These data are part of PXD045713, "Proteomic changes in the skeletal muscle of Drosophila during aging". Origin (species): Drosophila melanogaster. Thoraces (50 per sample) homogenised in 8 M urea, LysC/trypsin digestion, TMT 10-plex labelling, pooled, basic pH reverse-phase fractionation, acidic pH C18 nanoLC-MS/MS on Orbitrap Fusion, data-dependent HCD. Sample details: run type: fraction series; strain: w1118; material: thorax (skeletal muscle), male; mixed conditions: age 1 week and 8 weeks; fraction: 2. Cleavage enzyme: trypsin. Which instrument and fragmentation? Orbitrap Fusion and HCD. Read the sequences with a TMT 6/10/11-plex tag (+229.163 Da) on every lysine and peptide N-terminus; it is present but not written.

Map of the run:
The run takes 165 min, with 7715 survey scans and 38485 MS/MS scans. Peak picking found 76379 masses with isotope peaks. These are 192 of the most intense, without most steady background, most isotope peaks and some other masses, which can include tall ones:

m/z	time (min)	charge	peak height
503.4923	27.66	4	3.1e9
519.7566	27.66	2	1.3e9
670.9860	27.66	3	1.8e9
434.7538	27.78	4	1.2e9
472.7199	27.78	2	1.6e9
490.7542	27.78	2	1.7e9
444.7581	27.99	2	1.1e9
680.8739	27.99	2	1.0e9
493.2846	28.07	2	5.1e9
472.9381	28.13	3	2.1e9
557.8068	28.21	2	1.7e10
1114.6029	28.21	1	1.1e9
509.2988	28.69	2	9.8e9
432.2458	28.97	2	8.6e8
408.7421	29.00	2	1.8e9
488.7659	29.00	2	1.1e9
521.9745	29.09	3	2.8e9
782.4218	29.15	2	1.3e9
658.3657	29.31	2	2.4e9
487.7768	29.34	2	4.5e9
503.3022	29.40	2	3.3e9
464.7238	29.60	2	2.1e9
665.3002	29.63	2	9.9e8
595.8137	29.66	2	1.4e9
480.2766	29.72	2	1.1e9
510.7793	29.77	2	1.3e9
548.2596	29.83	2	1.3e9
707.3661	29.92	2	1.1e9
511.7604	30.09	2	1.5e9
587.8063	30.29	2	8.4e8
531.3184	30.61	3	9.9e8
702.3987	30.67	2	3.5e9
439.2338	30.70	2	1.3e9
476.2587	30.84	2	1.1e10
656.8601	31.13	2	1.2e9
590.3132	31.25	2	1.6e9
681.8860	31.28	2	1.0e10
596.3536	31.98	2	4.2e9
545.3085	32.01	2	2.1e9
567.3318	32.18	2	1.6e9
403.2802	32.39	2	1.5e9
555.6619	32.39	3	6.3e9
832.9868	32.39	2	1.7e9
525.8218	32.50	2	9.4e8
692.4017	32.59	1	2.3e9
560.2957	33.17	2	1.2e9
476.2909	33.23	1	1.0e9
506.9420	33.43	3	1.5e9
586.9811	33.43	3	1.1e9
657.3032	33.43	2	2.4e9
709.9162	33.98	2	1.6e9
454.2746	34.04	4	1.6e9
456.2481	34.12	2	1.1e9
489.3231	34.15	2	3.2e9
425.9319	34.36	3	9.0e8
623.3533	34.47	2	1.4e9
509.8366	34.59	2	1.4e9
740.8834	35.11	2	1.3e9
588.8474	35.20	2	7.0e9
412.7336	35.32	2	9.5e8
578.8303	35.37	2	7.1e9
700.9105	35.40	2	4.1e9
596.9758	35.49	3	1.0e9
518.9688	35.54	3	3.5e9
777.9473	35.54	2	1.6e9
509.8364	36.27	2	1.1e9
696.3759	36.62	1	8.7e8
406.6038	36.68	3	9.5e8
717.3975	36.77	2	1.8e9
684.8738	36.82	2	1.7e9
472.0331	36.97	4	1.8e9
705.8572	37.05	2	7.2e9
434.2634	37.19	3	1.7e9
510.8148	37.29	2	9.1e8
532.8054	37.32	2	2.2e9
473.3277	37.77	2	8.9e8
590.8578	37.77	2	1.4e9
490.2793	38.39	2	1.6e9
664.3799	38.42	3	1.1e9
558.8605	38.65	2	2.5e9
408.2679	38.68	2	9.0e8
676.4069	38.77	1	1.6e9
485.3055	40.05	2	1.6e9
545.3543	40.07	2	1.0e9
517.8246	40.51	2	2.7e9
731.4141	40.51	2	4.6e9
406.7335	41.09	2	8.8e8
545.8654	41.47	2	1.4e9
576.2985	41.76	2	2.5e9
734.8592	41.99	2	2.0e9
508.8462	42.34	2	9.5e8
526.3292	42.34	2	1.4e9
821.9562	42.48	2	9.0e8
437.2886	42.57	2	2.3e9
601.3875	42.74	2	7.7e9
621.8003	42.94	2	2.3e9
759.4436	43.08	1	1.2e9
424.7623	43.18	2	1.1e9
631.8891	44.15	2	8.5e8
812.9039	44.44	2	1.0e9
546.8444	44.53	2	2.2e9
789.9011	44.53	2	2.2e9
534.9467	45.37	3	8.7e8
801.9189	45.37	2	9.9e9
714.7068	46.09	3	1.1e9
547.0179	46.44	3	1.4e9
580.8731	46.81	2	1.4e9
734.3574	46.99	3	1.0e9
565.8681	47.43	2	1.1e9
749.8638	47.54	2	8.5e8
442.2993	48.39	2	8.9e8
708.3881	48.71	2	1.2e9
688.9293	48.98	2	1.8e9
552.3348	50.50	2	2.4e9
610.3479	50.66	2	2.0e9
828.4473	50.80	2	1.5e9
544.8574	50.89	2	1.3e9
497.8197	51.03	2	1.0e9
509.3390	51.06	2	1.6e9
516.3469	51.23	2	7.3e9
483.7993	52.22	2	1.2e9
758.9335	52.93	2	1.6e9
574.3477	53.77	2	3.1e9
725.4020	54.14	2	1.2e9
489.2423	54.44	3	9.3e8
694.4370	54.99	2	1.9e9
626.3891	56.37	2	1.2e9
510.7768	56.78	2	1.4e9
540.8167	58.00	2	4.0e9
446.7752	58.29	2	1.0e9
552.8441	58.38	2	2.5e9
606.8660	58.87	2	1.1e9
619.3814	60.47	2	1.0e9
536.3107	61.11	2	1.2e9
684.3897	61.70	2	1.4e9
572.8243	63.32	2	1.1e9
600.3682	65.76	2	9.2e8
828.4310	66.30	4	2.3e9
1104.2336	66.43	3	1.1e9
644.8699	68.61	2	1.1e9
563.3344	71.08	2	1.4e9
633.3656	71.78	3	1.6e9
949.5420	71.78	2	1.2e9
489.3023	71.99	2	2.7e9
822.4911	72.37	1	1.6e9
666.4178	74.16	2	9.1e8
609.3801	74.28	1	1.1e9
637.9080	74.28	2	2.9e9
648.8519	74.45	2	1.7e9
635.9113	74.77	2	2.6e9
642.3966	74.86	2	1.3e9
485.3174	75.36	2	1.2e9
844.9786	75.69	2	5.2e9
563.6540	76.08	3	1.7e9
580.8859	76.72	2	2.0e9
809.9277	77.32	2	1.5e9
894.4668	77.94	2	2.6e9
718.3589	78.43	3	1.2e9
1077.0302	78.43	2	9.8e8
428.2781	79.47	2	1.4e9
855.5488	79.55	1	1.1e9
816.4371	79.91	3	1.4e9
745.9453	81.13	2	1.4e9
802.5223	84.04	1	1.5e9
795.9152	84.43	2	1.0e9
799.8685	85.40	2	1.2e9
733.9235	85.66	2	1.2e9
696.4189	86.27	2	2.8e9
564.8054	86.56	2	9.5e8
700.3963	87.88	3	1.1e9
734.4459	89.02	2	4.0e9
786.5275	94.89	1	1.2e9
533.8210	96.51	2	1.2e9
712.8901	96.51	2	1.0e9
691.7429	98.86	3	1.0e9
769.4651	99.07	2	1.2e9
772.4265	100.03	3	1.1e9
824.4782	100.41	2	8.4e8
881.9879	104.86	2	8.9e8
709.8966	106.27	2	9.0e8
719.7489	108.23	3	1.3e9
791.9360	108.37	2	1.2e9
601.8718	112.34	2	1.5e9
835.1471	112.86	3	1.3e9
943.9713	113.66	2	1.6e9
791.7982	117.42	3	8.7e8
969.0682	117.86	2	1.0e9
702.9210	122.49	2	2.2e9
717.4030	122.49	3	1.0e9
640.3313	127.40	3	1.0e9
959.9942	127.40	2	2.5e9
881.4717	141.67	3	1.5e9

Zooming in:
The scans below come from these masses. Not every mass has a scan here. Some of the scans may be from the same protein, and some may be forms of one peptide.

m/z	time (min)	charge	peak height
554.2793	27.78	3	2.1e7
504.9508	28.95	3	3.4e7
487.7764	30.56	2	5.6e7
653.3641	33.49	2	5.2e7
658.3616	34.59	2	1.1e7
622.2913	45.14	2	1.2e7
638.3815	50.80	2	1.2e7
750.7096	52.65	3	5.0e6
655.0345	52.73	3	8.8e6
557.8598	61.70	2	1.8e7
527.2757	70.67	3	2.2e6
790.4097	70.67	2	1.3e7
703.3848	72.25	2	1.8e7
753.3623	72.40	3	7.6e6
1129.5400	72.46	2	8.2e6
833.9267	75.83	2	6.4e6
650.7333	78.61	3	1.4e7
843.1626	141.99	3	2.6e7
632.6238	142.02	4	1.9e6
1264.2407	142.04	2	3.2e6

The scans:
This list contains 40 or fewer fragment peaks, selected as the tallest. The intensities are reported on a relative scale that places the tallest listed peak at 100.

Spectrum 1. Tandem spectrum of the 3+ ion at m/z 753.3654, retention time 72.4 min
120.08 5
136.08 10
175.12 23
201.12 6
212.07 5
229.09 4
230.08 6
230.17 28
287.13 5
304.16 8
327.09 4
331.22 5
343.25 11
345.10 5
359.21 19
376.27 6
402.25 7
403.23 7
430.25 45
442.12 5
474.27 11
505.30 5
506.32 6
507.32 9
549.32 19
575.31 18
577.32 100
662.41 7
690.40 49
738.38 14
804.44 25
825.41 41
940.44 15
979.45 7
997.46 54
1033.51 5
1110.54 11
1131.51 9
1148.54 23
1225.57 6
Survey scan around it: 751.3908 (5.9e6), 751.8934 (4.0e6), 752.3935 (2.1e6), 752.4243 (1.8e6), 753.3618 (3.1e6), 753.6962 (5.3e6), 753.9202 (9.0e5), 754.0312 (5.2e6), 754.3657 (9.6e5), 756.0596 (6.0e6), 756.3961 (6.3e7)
Putative peptide: EAFLNNDDLGDSYTAVER
Match probability: 0.99
Annotated peaks: immonium F 120.08, immonium Y 136.08, y(1) 175.12, int. NN 229.09, int. ND 230.08, whole tag 230.17, y(2)-NH3 287.13, y(2) 304.16, a(1) 331.22, int. NDD 345.10, b(1) 359.21, a(2) 402.25, y(3) 403.23, b(2) 430.25, y(4) 474.27, a(3) 549.32, y(5) 575.31, b(3) 577.32, a(4) 662.41, b(4) 690.40, y(6) 738.38, b(5) 804.44, y(7) 825.41, y(8) 940.44, y(9)-H2O 979.45, y(9) 997.46, b(7) 1033.51, y(10) 1110.54, b(8)-NH3 1131.51, b(8) 1148.54, y(11) 1225.57

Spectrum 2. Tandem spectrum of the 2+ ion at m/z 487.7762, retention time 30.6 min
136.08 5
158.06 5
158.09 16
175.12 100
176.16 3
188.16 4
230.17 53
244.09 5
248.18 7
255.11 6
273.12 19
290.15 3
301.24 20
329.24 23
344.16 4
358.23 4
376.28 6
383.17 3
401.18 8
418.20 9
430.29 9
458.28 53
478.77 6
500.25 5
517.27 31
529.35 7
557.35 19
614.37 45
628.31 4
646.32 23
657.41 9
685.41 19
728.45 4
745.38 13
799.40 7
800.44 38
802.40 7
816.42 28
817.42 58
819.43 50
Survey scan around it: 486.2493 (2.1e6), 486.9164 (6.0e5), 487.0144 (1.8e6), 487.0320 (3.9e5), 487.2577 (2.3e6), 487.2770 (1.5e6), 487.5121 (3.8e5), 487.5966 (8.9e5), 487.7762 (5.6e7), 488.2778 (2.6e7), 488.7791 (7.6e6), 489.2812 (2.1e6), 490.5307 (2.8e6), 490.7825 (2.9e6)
Putative peptide: VEVGADR
Match probability: 0.99
Annotated peaks: y(1)-NH3 158.09, y(1) 175.12, whole tag 230.17, int. GAD 244.09, y(2)-NH3 273.12, y(2) 290.15, a(1) 301.24, b(1) 329.24, y(3)-NH3 344.16, y(4)-NH3 401.18, y(4) 418.20, a(2) 430.29, b(2) 458.28, precursor-H2O++ 478.77, y(5)-NH3 500.25, y(5) 517.27, a(3) 529.35, b(3) 557.35, b(4) 614.37, y(6)-H2O 628.31, y(6) 646.32, a(5) 657.41, b(5) 685.41, b(6) 800.44

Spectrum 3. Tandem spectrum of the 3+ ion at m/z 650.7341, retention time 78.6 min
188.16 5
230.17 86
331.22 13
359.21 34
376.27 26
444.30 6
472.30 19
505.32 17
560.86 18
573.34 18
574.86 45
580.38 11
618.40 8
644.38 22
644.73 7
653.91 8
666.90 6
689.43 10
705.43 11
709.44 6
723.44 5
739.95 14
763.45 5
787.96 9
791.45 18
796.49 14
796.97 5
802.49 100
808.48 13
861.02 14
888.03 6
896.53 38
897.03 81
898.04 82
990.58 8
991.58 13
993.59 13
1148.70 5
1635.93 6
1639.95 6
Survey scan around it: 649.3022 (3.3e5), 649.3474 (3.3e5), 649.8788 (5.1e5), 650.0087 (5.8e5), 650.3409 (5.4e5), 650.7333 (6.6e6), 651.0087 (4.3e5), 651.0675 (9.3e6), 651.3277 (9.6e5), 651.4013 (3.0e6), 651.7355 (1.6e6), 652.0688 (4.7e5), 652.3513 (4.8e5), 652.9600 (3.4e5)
Putative peptide: ELTAFKPSIEK
Match probability: 0.99
Annotated peaks: whole tag 230.17, a(1) 331.22, b(1) 359.21, y(1) 376.27, a(2) 444.30, b(2) 472.30, y(2) 505.32, b(3) 573.34, b(6)++ 574.86, y(6)++ 580.38, y(3) 618.40, b(4) 644.38, precursor-H2O+++ 644.73, y(7)++ 653.91, b(8)++ 666.90, y(8)++ 689.43, y(4) 705.43, b(9)++ 723.44, y(9)++ 739.95, a(5) 763.45, b(10)++ 787.96, b(5) 791.45, y(10)++ 796.49, y(5) 802.49, b(6) 1148.70

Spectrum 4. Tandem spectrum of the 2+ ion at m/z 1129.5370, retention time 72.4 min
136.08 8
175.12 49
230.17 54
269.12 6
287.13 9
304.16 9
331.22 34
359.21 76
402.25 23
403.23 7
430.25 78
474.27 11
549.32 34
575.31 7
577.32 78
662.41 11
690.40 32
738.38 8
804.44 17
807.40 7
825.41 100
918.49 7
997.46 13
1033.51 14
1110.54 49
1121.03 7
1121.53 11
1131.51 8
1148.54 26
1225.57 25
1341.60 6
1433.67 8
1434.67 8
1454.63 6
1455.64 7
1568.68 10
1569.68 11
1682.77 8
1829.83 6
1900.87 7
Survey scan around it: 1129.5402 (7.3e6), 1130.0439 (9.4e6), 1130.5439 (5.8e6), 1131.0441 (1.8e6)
The same neutral mass as scan 1, in a different charge state and at about the same time. Shared peaks include scan 1's y(3), y(4), y(5), y(6), y(7), y(9), y(10) and y(11).
Putative peptide: EAFLNNDDLGDSYTAVER
Match probability: 0.99
Annotated peaks: immonium Y 136.08, y(1) 175.12, whole tag 230.17, y(2)-NH3 287.13, y(2) 304.16, a(1) 331.22, b(1) 359.21, a(2) 402.25, y(3) 403.23, b(2) 430.25, y(4) 474.27, a(3) 549.32, y(5) 575.31, b(3) 577.32, a(4) 662.41, b(4) 690.40, y(6) 738.38, b(5) 804.44, y(7)-H2O 807.40, y(7) 825.41, b(6) 918.49, y(9) 997.46, b(7) 1033.51, y(10) 1110.54, precursor-NH3++ 1121.03, precursor-NH3++ isotope 1121.53, b(8)-NH3 1131.51, b(8) 1148.54, y(11) 1225.57, b(11) 1433.67, b(11) isotope 1434.67, y(13) 1454.63, y(13) isotope 1455.64, y(14) 1568.68, y(14) isotope 1569.68

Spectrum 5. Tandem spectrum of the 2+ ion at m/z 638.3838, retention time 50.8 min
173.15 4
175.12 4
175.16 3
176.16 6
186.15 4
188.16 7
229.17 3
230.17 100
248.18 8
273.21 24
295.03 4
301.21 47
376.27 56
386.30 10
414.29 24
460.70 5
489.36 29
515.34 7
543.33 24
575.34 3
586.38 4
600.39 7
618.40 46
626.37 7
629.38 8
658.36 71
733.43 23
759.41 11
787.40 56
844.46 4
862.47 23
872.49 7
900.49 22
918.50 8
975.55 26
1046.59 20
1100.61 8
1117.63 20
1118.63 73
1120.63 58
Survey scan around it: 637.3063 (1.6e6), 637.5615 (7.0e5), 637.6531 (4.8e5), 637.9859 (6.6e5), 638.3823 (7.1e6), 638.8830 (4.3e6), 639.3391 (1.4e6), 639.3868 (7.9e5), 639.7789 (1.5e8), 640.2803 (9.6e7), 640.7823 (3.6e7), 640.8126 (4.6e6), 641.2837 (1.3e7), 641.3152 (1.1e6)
Putative peptide: ALEDEIK
Match probability: 0.99
Annotated peaks: whole tag 230.17, a(1) 273.21, b(1) 301.21, y(1) 376.27, a(2) 386.30, b(2) 414.29, y(2) 489.36, a(3) 515.34, b(3) 543.33, y(3)-H2O 600.39, y(3) 618.40, precursor-H2O++ 629.38, b(4) 658.36, y(4) 733.43, a(5) 759.41, b(5) 787.40, y(5)-H2O 844.46, y(5) 862.47, a(6) 872.49, b(6) 900.49, y(6) 975.55

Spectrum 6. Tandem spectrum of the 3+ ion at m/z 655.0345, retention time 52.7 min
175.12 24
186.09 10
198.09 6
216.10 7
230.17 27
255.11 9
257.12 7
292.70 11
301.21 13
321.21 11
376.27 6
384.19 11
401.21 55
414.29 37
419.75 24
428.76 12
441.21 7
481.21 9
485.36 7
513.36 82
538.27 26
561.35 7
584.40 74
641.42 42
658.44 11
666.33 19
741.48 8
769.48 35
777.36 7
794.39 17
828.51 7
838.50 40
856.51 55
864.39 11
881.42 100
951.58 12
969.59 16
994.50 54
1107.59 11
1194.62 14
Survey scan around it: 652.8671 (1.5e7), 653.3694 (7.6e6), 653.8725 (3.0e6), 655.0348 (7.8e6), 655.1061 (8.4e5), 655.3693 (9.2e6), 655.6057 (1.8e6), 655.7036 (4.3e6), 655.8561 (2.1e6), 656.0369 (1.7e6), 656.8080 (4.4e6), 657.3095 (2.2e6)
Putative peptide: ALVAGQSLISQQHPER
Match probability: 0.99
Annotated peaks: y(1) 175.12, int. GQ 186.09, int. QS-H2O 198.09, int. QS 216.10, whole tag 230.17, int. QQ 257.12, b(1) 301.21, y(3)-NH3 384.19, y(3) 401.21, b(2) 414.29, y(7)++ 441.21, int. SQQH 481.21, a(3) 485.36, b(3) 513.36, y(4) 538.27, b(4) 584.40, b(5) 641.42, y(5) 666.33, a(6) 741.48, b(6) 769.48, y(6)-NH3 777.36, y(6) 794.39, a(7) 828.51, b(7)-H2O 838.50, b(7) 856.51, y(7)-NH3 864.39, y(7) 881.42, b(8)-H2O 951.58, b(8) 969.59, y(8) 994.50, y(9) 1107.59, y(10) 1194.62

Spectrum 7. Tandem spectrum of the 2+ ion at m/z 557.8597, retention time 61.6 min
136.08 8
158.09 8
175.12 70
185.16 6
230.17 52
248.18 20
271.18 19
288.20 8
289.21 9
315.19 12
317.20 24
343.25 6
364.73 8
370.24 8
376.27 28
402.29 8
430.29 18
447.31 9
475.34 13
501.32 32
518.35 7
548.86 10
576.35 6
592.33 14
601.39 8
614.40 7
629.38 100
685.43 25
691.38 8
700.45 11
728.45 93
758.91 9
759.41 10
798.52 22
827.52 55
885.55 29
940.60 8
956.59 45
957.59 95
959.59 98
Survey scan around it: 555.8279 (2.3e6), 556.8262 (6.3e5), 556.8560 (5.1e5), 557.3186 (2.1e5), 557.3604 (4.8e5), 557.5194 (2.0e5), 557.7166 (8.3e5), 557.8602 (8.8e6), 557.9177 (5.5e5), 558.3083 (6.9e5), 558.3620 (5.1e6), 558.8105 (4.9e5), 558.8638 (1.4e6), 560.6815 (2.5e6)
Putative peptide: SIAQVVIR
Match probability: 0.99
Annotated peaks: y(1)-NH3 158.09, y(1) 175.12, whole tag 230.17, y(2)-NH3 271.18, y(2) 288.20, a(1) 289.21, b(1) 317.20, y(3)-NH3 370.24, a(2) 402.29, b(2) 430.29, b(3) 501.32, precursor-H2O++ 548.86, a(4) 601.39, y(5) 614.40, b(4) 629.38, y(6) 685.43, a(5) 700.45, b(5) 728.45, y(7) 798.52, b(6) 827.52, b(7) 940.60

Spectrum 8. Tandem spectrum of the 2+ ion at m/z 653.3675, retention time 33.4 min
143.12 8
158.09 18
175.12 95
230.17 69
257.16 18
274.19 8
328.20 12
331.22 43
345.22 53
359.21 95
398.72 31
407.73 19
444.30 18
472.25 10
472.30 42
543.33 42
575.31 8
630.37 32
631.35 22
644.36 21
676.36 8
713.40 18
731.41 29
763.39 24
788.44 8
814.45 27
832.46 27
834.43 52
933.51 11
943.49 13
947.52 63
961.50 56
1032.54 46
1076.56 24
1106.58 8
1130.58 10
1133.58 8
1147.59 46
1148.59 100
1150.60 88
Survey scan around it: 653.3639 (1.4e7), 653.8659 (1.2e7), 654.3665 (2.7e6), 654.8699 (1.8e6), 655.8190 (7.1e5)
Putative peptide: EIASTTEAVR
Match probability: 0.90
Annotated peaks: y(1)-NH3 158.09, y(1) 175.12, whole tag 230.17, y(2)-NH3 257.16, y(2) 274.19, y(3)-NH3 328.20, a(1) 331.22, y(3) 345.22, b(1) 359.21, a(2) 444.30, b(2) 472.30, b(3) 543.33, y(5) 575.31, b(4) 630.37, precursor-H2O++ 644.36, y(6) 676.36, b(5)-H2O 713.40, b(5) 731.41, y(7) 763.39, b(6)-H2O 814.45, b(6) 832.46, y(8) 834.43, a(7) 933.51, b(7)-H2O 943.49, y(9) 947.52, b(7) 961.50, b(8) 1032.54

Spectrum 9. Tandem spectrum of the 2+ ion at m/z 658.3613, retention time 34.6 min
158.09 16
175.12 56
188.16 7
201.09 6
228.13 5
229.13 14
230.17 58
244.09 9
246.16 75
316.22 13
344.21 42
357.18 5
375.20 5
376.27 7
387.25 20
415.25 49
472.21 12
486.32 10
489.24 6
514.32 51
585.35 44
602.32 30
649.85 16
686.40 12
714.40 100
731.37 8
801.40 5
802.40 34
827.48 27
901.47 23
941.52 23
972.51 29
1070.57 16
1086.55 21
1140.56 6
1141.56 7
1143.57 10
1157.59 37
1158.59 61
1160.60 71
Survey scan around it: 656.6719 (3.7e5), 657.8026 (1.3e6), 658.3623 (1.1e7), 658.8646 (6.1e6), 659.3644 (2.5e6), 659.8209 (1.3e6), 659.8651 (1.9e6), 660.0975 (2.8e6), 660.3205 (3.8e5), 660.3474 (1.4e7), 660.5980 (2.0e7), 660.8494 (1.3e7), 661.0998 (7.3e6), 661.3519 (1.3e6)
Putative peptide: NAVAEINEAR
Match probability: 0.99
Annotated peaks: y(1)-NH3 158.09, y(1) 175.12, int. AE 201.09, int. IN 228.13, y(2)-NH3 229.13, whole tag 230.17, int. NE 244.09, y(2) 246.16, a(1) 316.22, b(1) 344.21, int. EIN 357.18, y(3) 375.20, a(2) 387.25, b(2) 415.25, y(4)-NH3 472.21, a(3) 486.32, y(4) 489.24, b(3) 514.32, b(4) 585.35, y(5) 602.32, precursor-NH3++ 649.85, a(5) 686.40, b(5) 714.40, y(6) 731.37, y(7) 802.40, b(6) 827.48, y(8) 901.47, b(7) 941.52, y(9) 972.51, b(8) 1070.57

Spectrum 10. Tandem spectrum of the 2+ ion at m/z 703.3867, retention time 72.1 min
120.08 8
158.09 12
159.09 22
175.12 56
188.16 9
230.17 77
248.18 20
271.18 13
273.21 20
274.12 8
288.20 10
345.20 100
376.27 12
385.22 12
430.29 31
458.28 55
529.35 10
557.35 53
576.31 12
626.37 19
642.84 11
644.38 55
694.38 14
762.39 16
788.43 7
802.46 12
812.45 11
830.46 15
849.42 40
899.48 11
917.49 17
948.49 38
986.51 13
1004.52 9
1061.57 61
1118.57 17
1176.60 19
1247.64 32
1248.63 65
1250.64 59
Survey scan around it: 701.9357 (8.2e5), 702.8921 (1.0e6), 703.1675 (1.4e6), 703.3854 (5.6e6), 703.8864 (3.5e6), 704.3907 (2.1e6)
Putative peptide: DIVSWSSNLR
Match probability: 0.99
Annotated peaks: y(1)-NH3 158.09, immonium W 159.09, y(1) 175.12, whole tag 230.17, y(2)-NH3 271.18, int. SW 274.12, y(2) 288.20, b(1) 345.20, y(3)-NH3 385.22, a(2) 430.29, b(2) 458.28, a(3) 529.35, b(3) 557.35, y(5) 576.31, b(4)-H2O 626.37, b(4) 644.38, precursor-H2O++ 694.38, y(6) 762.39, a(5) 802.46, b(5)-H2O 812.45, b(5) 830.46, y(7) 849.42, b(6)-H2O 899.48, b(6) 917.49, y(8) 948.49, b(7)-H2O 986.51, b(7) 1004.52, y(9) 1061.57, b(8) 1118.57

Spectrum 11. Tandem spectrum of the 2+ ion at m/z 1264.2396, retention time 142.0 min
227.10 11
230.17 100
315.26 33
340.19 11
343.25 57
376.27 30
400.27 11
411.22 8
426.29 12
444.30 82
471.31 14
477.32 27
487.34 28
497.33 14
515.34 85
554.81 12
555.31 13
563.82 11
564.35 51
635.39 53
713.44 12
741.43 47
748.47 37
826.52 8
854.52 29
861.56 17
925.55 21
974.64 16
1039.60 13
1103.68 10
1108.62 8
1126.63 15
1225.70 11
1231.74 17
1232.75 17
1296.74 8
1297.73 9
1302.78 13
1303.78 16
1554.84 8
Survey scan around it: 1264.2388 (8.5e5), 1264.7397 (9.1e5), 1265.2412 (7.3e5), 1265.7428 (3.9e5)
Putative peptide: ITAPELANSVAGAELLLASTK
Match probability: 0.99
Annotated peaks: int. PE 227.10, whole tag 230.17, a(1) 315.26, int. PEL 340.19, b(1) 343.25, y(1) 376.27, int. APEL 411.22, b(2)-H2O 426.29, b(2) 444.30, y(2) 477.32, a(3) 487.34, b(3)-H2O 497.33, b(3) 515.34, y(3) 564.35, y(4) 635.39, a(5) 713.44, b(5) 741.43, y(5) 748.47, a(6) 826.52, b(6) 854.52, y(6) 861.56, b(7) 925.55, y(7) 974.64, b(8) 1039.60, y(8) 1103.68, b(9)-H2O 1108.62, b(9) 1126.63, b(10) 1225.70, y(10) 1231.74, y(10) isotope 1232.75, b(11) 1296.74, b(11) isotope 1297.73, y(11) 1302.78, y(11) isotope 1303.78

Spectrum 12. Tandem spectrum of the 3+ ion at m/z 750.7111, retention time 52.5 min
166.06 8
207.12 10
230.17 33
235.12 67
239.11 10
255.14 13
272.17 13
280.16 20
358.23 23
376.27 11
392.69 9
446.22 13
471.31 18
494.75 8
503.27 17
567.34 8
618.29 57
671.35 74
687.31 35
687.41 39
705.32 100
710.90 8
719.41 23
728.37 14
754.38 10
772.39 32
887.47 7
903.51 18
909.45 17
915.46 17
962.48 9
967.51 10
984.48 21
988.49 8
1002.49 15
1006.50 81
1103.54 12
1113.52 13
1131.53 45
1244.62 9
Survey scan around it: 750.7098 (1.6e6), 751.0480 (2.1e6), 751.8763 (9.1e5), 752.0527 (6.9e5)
Putative peptide: TGDDSPLSEIPHTPTSNPR
Match probability: 0.99
Annotated peaks: int. PH-CO 207.12, whole tag 230.17, int. PH 235.12, int. HT 239.11, y(2)-NH3 255.14, y(2) 272.17, y(8)-H2O++ 446.22, y(9)-H2O++ 494.75, b(3) 503.27, b(4) 618.29, y(6) 671.35, b(5)-H2O 687.31, b(5) 705.32, y(7)-H2O 754.38, y(7) 772.39, a(7) 887.47, y(8) 909.45, b(7) 915.46, b(8)-H2O 984.48, y(9)-H2O 988.49, b(8) 1002.49, y(9) 1006.50, a(9) 1103.54, b(9)-H2O 1113.52, b(9) 1131.53, b(10) 1244.62

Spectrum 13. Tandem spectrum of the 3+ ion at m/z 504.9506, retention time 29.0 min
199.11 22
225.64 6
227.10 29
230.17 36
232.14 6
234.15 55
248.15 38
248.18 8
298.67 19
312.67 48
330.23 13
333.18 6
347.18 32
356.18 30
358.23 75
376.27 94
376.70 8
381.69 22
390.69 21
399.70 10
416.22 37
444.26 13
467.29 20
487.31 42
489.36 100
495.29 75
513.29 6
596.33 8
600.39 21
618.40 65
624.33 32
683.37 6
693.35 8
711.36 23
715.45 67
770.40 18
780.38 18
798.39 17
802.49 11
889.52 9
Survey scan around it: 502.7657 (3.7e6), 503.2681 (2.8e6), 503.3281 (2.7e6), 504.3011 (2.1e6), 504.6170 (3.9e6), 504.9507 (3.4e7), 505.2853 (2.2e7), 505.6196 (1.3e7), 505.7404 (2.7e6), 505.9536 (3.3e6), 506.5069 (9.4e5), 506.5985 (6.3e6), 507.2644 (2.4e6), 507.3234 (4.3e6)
Putative peptide: QHESSPEIK
Match probability: 0.99
Annotated peaks: int. PE-CO 199.11, int. PE 227.10, whole tag 230.17, b(2)++ 248.15, b(3)++ 312.67, a(1) 330.23, b(4)-H2O++ 347.18, b(4)++ 356.18, b(1) 358.23, y(1) 376.27, b(5)-H2O++ 390.69, b(5)++ 399.70, a(2) 467.29, y(2) 489.36, b(2) 495.29, a(3) 596.33, y(3)-H2O 600.39, y(3) 618.40, b(3) 624.33, a(4) 683.37, b(4)-H2O 693.35, b(4) 711.36, y(4) 715.45, a(5) 770.40, b(5)-H2O 780.38, b(5) 798.39, y(5) 802.49, y(6) 889.52

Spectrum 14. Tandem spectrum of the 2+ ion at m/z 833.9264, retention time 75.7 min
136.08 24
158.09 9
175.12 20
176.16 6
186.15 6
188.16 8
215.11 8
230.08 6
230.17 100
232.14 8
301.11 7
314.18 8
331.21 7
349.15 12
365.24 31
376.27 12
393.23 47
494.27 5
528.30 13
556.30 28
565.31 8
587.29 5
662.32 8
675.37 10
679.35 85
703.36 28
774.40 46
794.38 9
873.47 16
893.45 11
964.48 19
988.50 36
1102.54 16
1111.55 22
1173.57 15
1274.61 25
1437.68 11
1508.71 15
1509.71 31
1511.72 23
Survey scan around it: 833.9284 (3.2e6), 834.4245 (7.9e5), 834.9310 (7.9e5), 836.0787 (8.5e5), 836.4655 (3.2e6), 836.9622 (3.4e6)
Putative peptide: YYFAVDNAYVGR
Match probability: 0.99
Annotated peaks: immonium Y 136.08, y(1)-NH3 158.09, y(1) 175.12, y(2)-NH3 215.11, int. DN 230.08, whole tag 230.17, y(2) 232.14, int. DNA 301.11, y(3)-NH3 314.18, y(3) 331.21, int. NAY 349.15, a(1) 365.24, b(1) 393.23, y(4) 494.27, a(2) 528.30, b(2) 556.30, y(5) 565.31, y(6)-NH3 662.32, a(3) 675.37, y(6) 679.35, b(3) 703.36, b(4) 774.40, y(7) 794.38, b(5) 873.47, y(8) 893.45, y(9) 964.48, b(6) 988.50, b(7) 1102.54, y(10) 1111.55, b(8) 1173.57, y(11) 1274.61

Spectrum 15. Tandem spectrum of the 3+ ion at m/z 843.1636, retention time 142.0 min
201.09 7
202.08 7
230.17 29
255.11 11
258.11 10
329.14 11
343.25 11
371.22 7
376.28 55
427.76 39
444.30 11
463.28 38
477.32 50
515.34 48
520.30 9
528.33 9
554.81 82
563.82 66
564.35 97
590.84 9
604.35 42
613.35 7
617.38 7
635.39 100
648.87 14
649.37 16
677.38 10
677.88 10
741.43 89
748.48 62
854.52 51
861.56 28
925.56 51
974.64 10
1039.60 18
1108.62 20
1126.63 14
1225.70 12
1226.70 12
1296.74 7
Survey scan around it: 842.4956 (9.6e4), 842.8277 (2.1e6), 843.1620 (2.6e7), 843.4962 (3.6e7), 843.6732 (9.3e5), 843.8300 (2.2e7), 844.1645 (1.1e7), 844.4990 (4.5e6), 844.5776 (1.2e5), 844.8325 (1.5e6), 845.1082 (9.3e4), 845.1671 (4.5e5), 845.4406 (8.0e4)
The same neutral mass as scan 11, in a different charge state and at about the same time. Shared peaks include scan 11's b(11), y(1), y(2), y(3), y(4), y(5), y(6) and y(7).
Putative peptide: ITAPELANSVAGAELLLASTK
Match probability: 0.99
Annotated peaks: int. AE 201.09, int. NS 202.08, whole tag 230.17, int. GAE 258.11, int. AGAE 329.14, b(1) 343.25, y(1) 376.28, b(2) 444.30, y(2) 477.32, b(3) 515.34, y(3) 564.35, y(4)-H2O 617.38, y(4) 635.39, b(5) 741.43, y(5) 748.48, b(6) 854.52, y(6) 861.56, b(7) 925.56, y(7) 974.64, b(8) 1039.60, b(9)-H2O 1108.62, b(9) 1126.63, b(10) 1225.70, b(10) isotope 1226.70, b(11) 1296.74

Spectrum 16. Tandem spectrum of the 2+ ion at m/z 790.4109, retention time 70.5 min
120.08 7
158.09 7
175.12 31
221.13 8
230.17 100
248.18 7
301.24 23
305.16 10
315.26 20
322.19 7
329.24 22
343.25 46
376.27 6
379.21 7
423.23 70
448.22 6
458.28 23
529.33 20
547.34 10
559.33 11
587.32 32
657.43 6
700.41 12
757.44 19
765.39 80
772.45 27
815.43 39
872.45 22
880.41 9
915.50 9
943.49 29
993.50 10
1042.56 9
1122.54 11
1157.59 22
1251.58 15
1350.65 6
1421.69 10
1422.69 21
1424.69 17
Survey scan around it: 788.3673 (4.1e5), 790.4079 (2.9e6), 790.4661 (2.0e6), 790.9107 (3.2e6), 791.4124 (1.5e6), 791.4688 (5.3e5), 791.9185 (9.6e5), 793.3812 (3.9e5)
Putative peptide: VEEIDGAVDTFR
Match probability: 0.99
Annotated peaks: immonium F 120.08, y(1)-NH3 158.09, y(1) 175.12, whole tag 230.17, a(1) 301.24, y(2)-NH3 305.16, y(2) 322.19, b(1) 329.24, y(3) 423.23, b(2) 458.28, a(3) 559.33, b(3) 587.32, b(4) 700.41, y(7) 765.39, b(5) 815.43, b(6) 872.45, y(8) 880.41, a(7) 915.50, b(7) 943.49, y(9) 993.50, b(8) 1042.56, y(10) 1122.54, b(9) 1157.59, y(11) 1251.58

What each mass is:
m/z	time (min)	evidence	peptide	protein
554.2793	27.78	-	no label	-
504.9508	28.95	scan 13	QHESSPEIK	kst
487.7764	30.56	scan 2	VEVGADR	kst
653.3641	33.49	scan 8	EIASTTEAVR	kst
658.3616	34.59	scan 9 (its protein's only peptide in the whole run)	NAVAEINEAR	RH42690p (Q9W3X8) (rests on one peptide)
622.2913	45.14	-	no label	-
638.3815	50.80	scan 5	ALEDEIK	kst
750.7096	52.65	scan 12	TGDDSPLSEIPHTPTSNPR	Lpin
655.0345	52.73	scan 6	ALVAGQSLISQQHPER	kst
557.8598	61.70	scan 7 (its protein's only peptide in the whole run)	SIAQVVIR	Ar6 (rests on one peptide)
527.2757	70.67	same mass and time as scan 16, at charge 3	VEEIDGAVDTFR	kst
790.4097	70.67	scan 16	VEEIDGAVDTFR	kst
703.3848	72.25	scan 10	DIVSWSSNLR	kst
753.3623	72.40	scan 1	EAFLNNDDLGDSYTAVER	kst
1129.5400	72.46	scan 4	EAFLNNDDLGDSYTAVER	kst
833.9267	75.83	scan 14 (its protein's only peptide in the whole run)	YYFAVDNAYVGR	FI19812p1 (H8F4V3) (rests on one peptide)
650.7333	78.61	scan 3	ELTAFKPSIEK	kst
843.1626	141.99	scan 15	ITAPELANSVAGAELLLASTK	kst
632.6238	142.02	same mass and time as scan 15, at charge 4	ITAPELANSVAGAELLLASTK	kst
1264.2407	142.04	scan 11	ITAPELANSVAGAELLLASTK	kst

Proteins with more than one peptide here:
- Scans 1, 2, 3, 4, 5, 6, 8, 10, 11, 13, 15 and 16: 10 peptides of Karst, isoform E (kst, A8JNJ6). These scans cover residues 558-567, 700-706, 1081-1092, 1717-1732, 1919-1925, 2092-2101, 2367-2375, 2745-2762, 3194-3204 and 3487-3507 of its 4337 residues.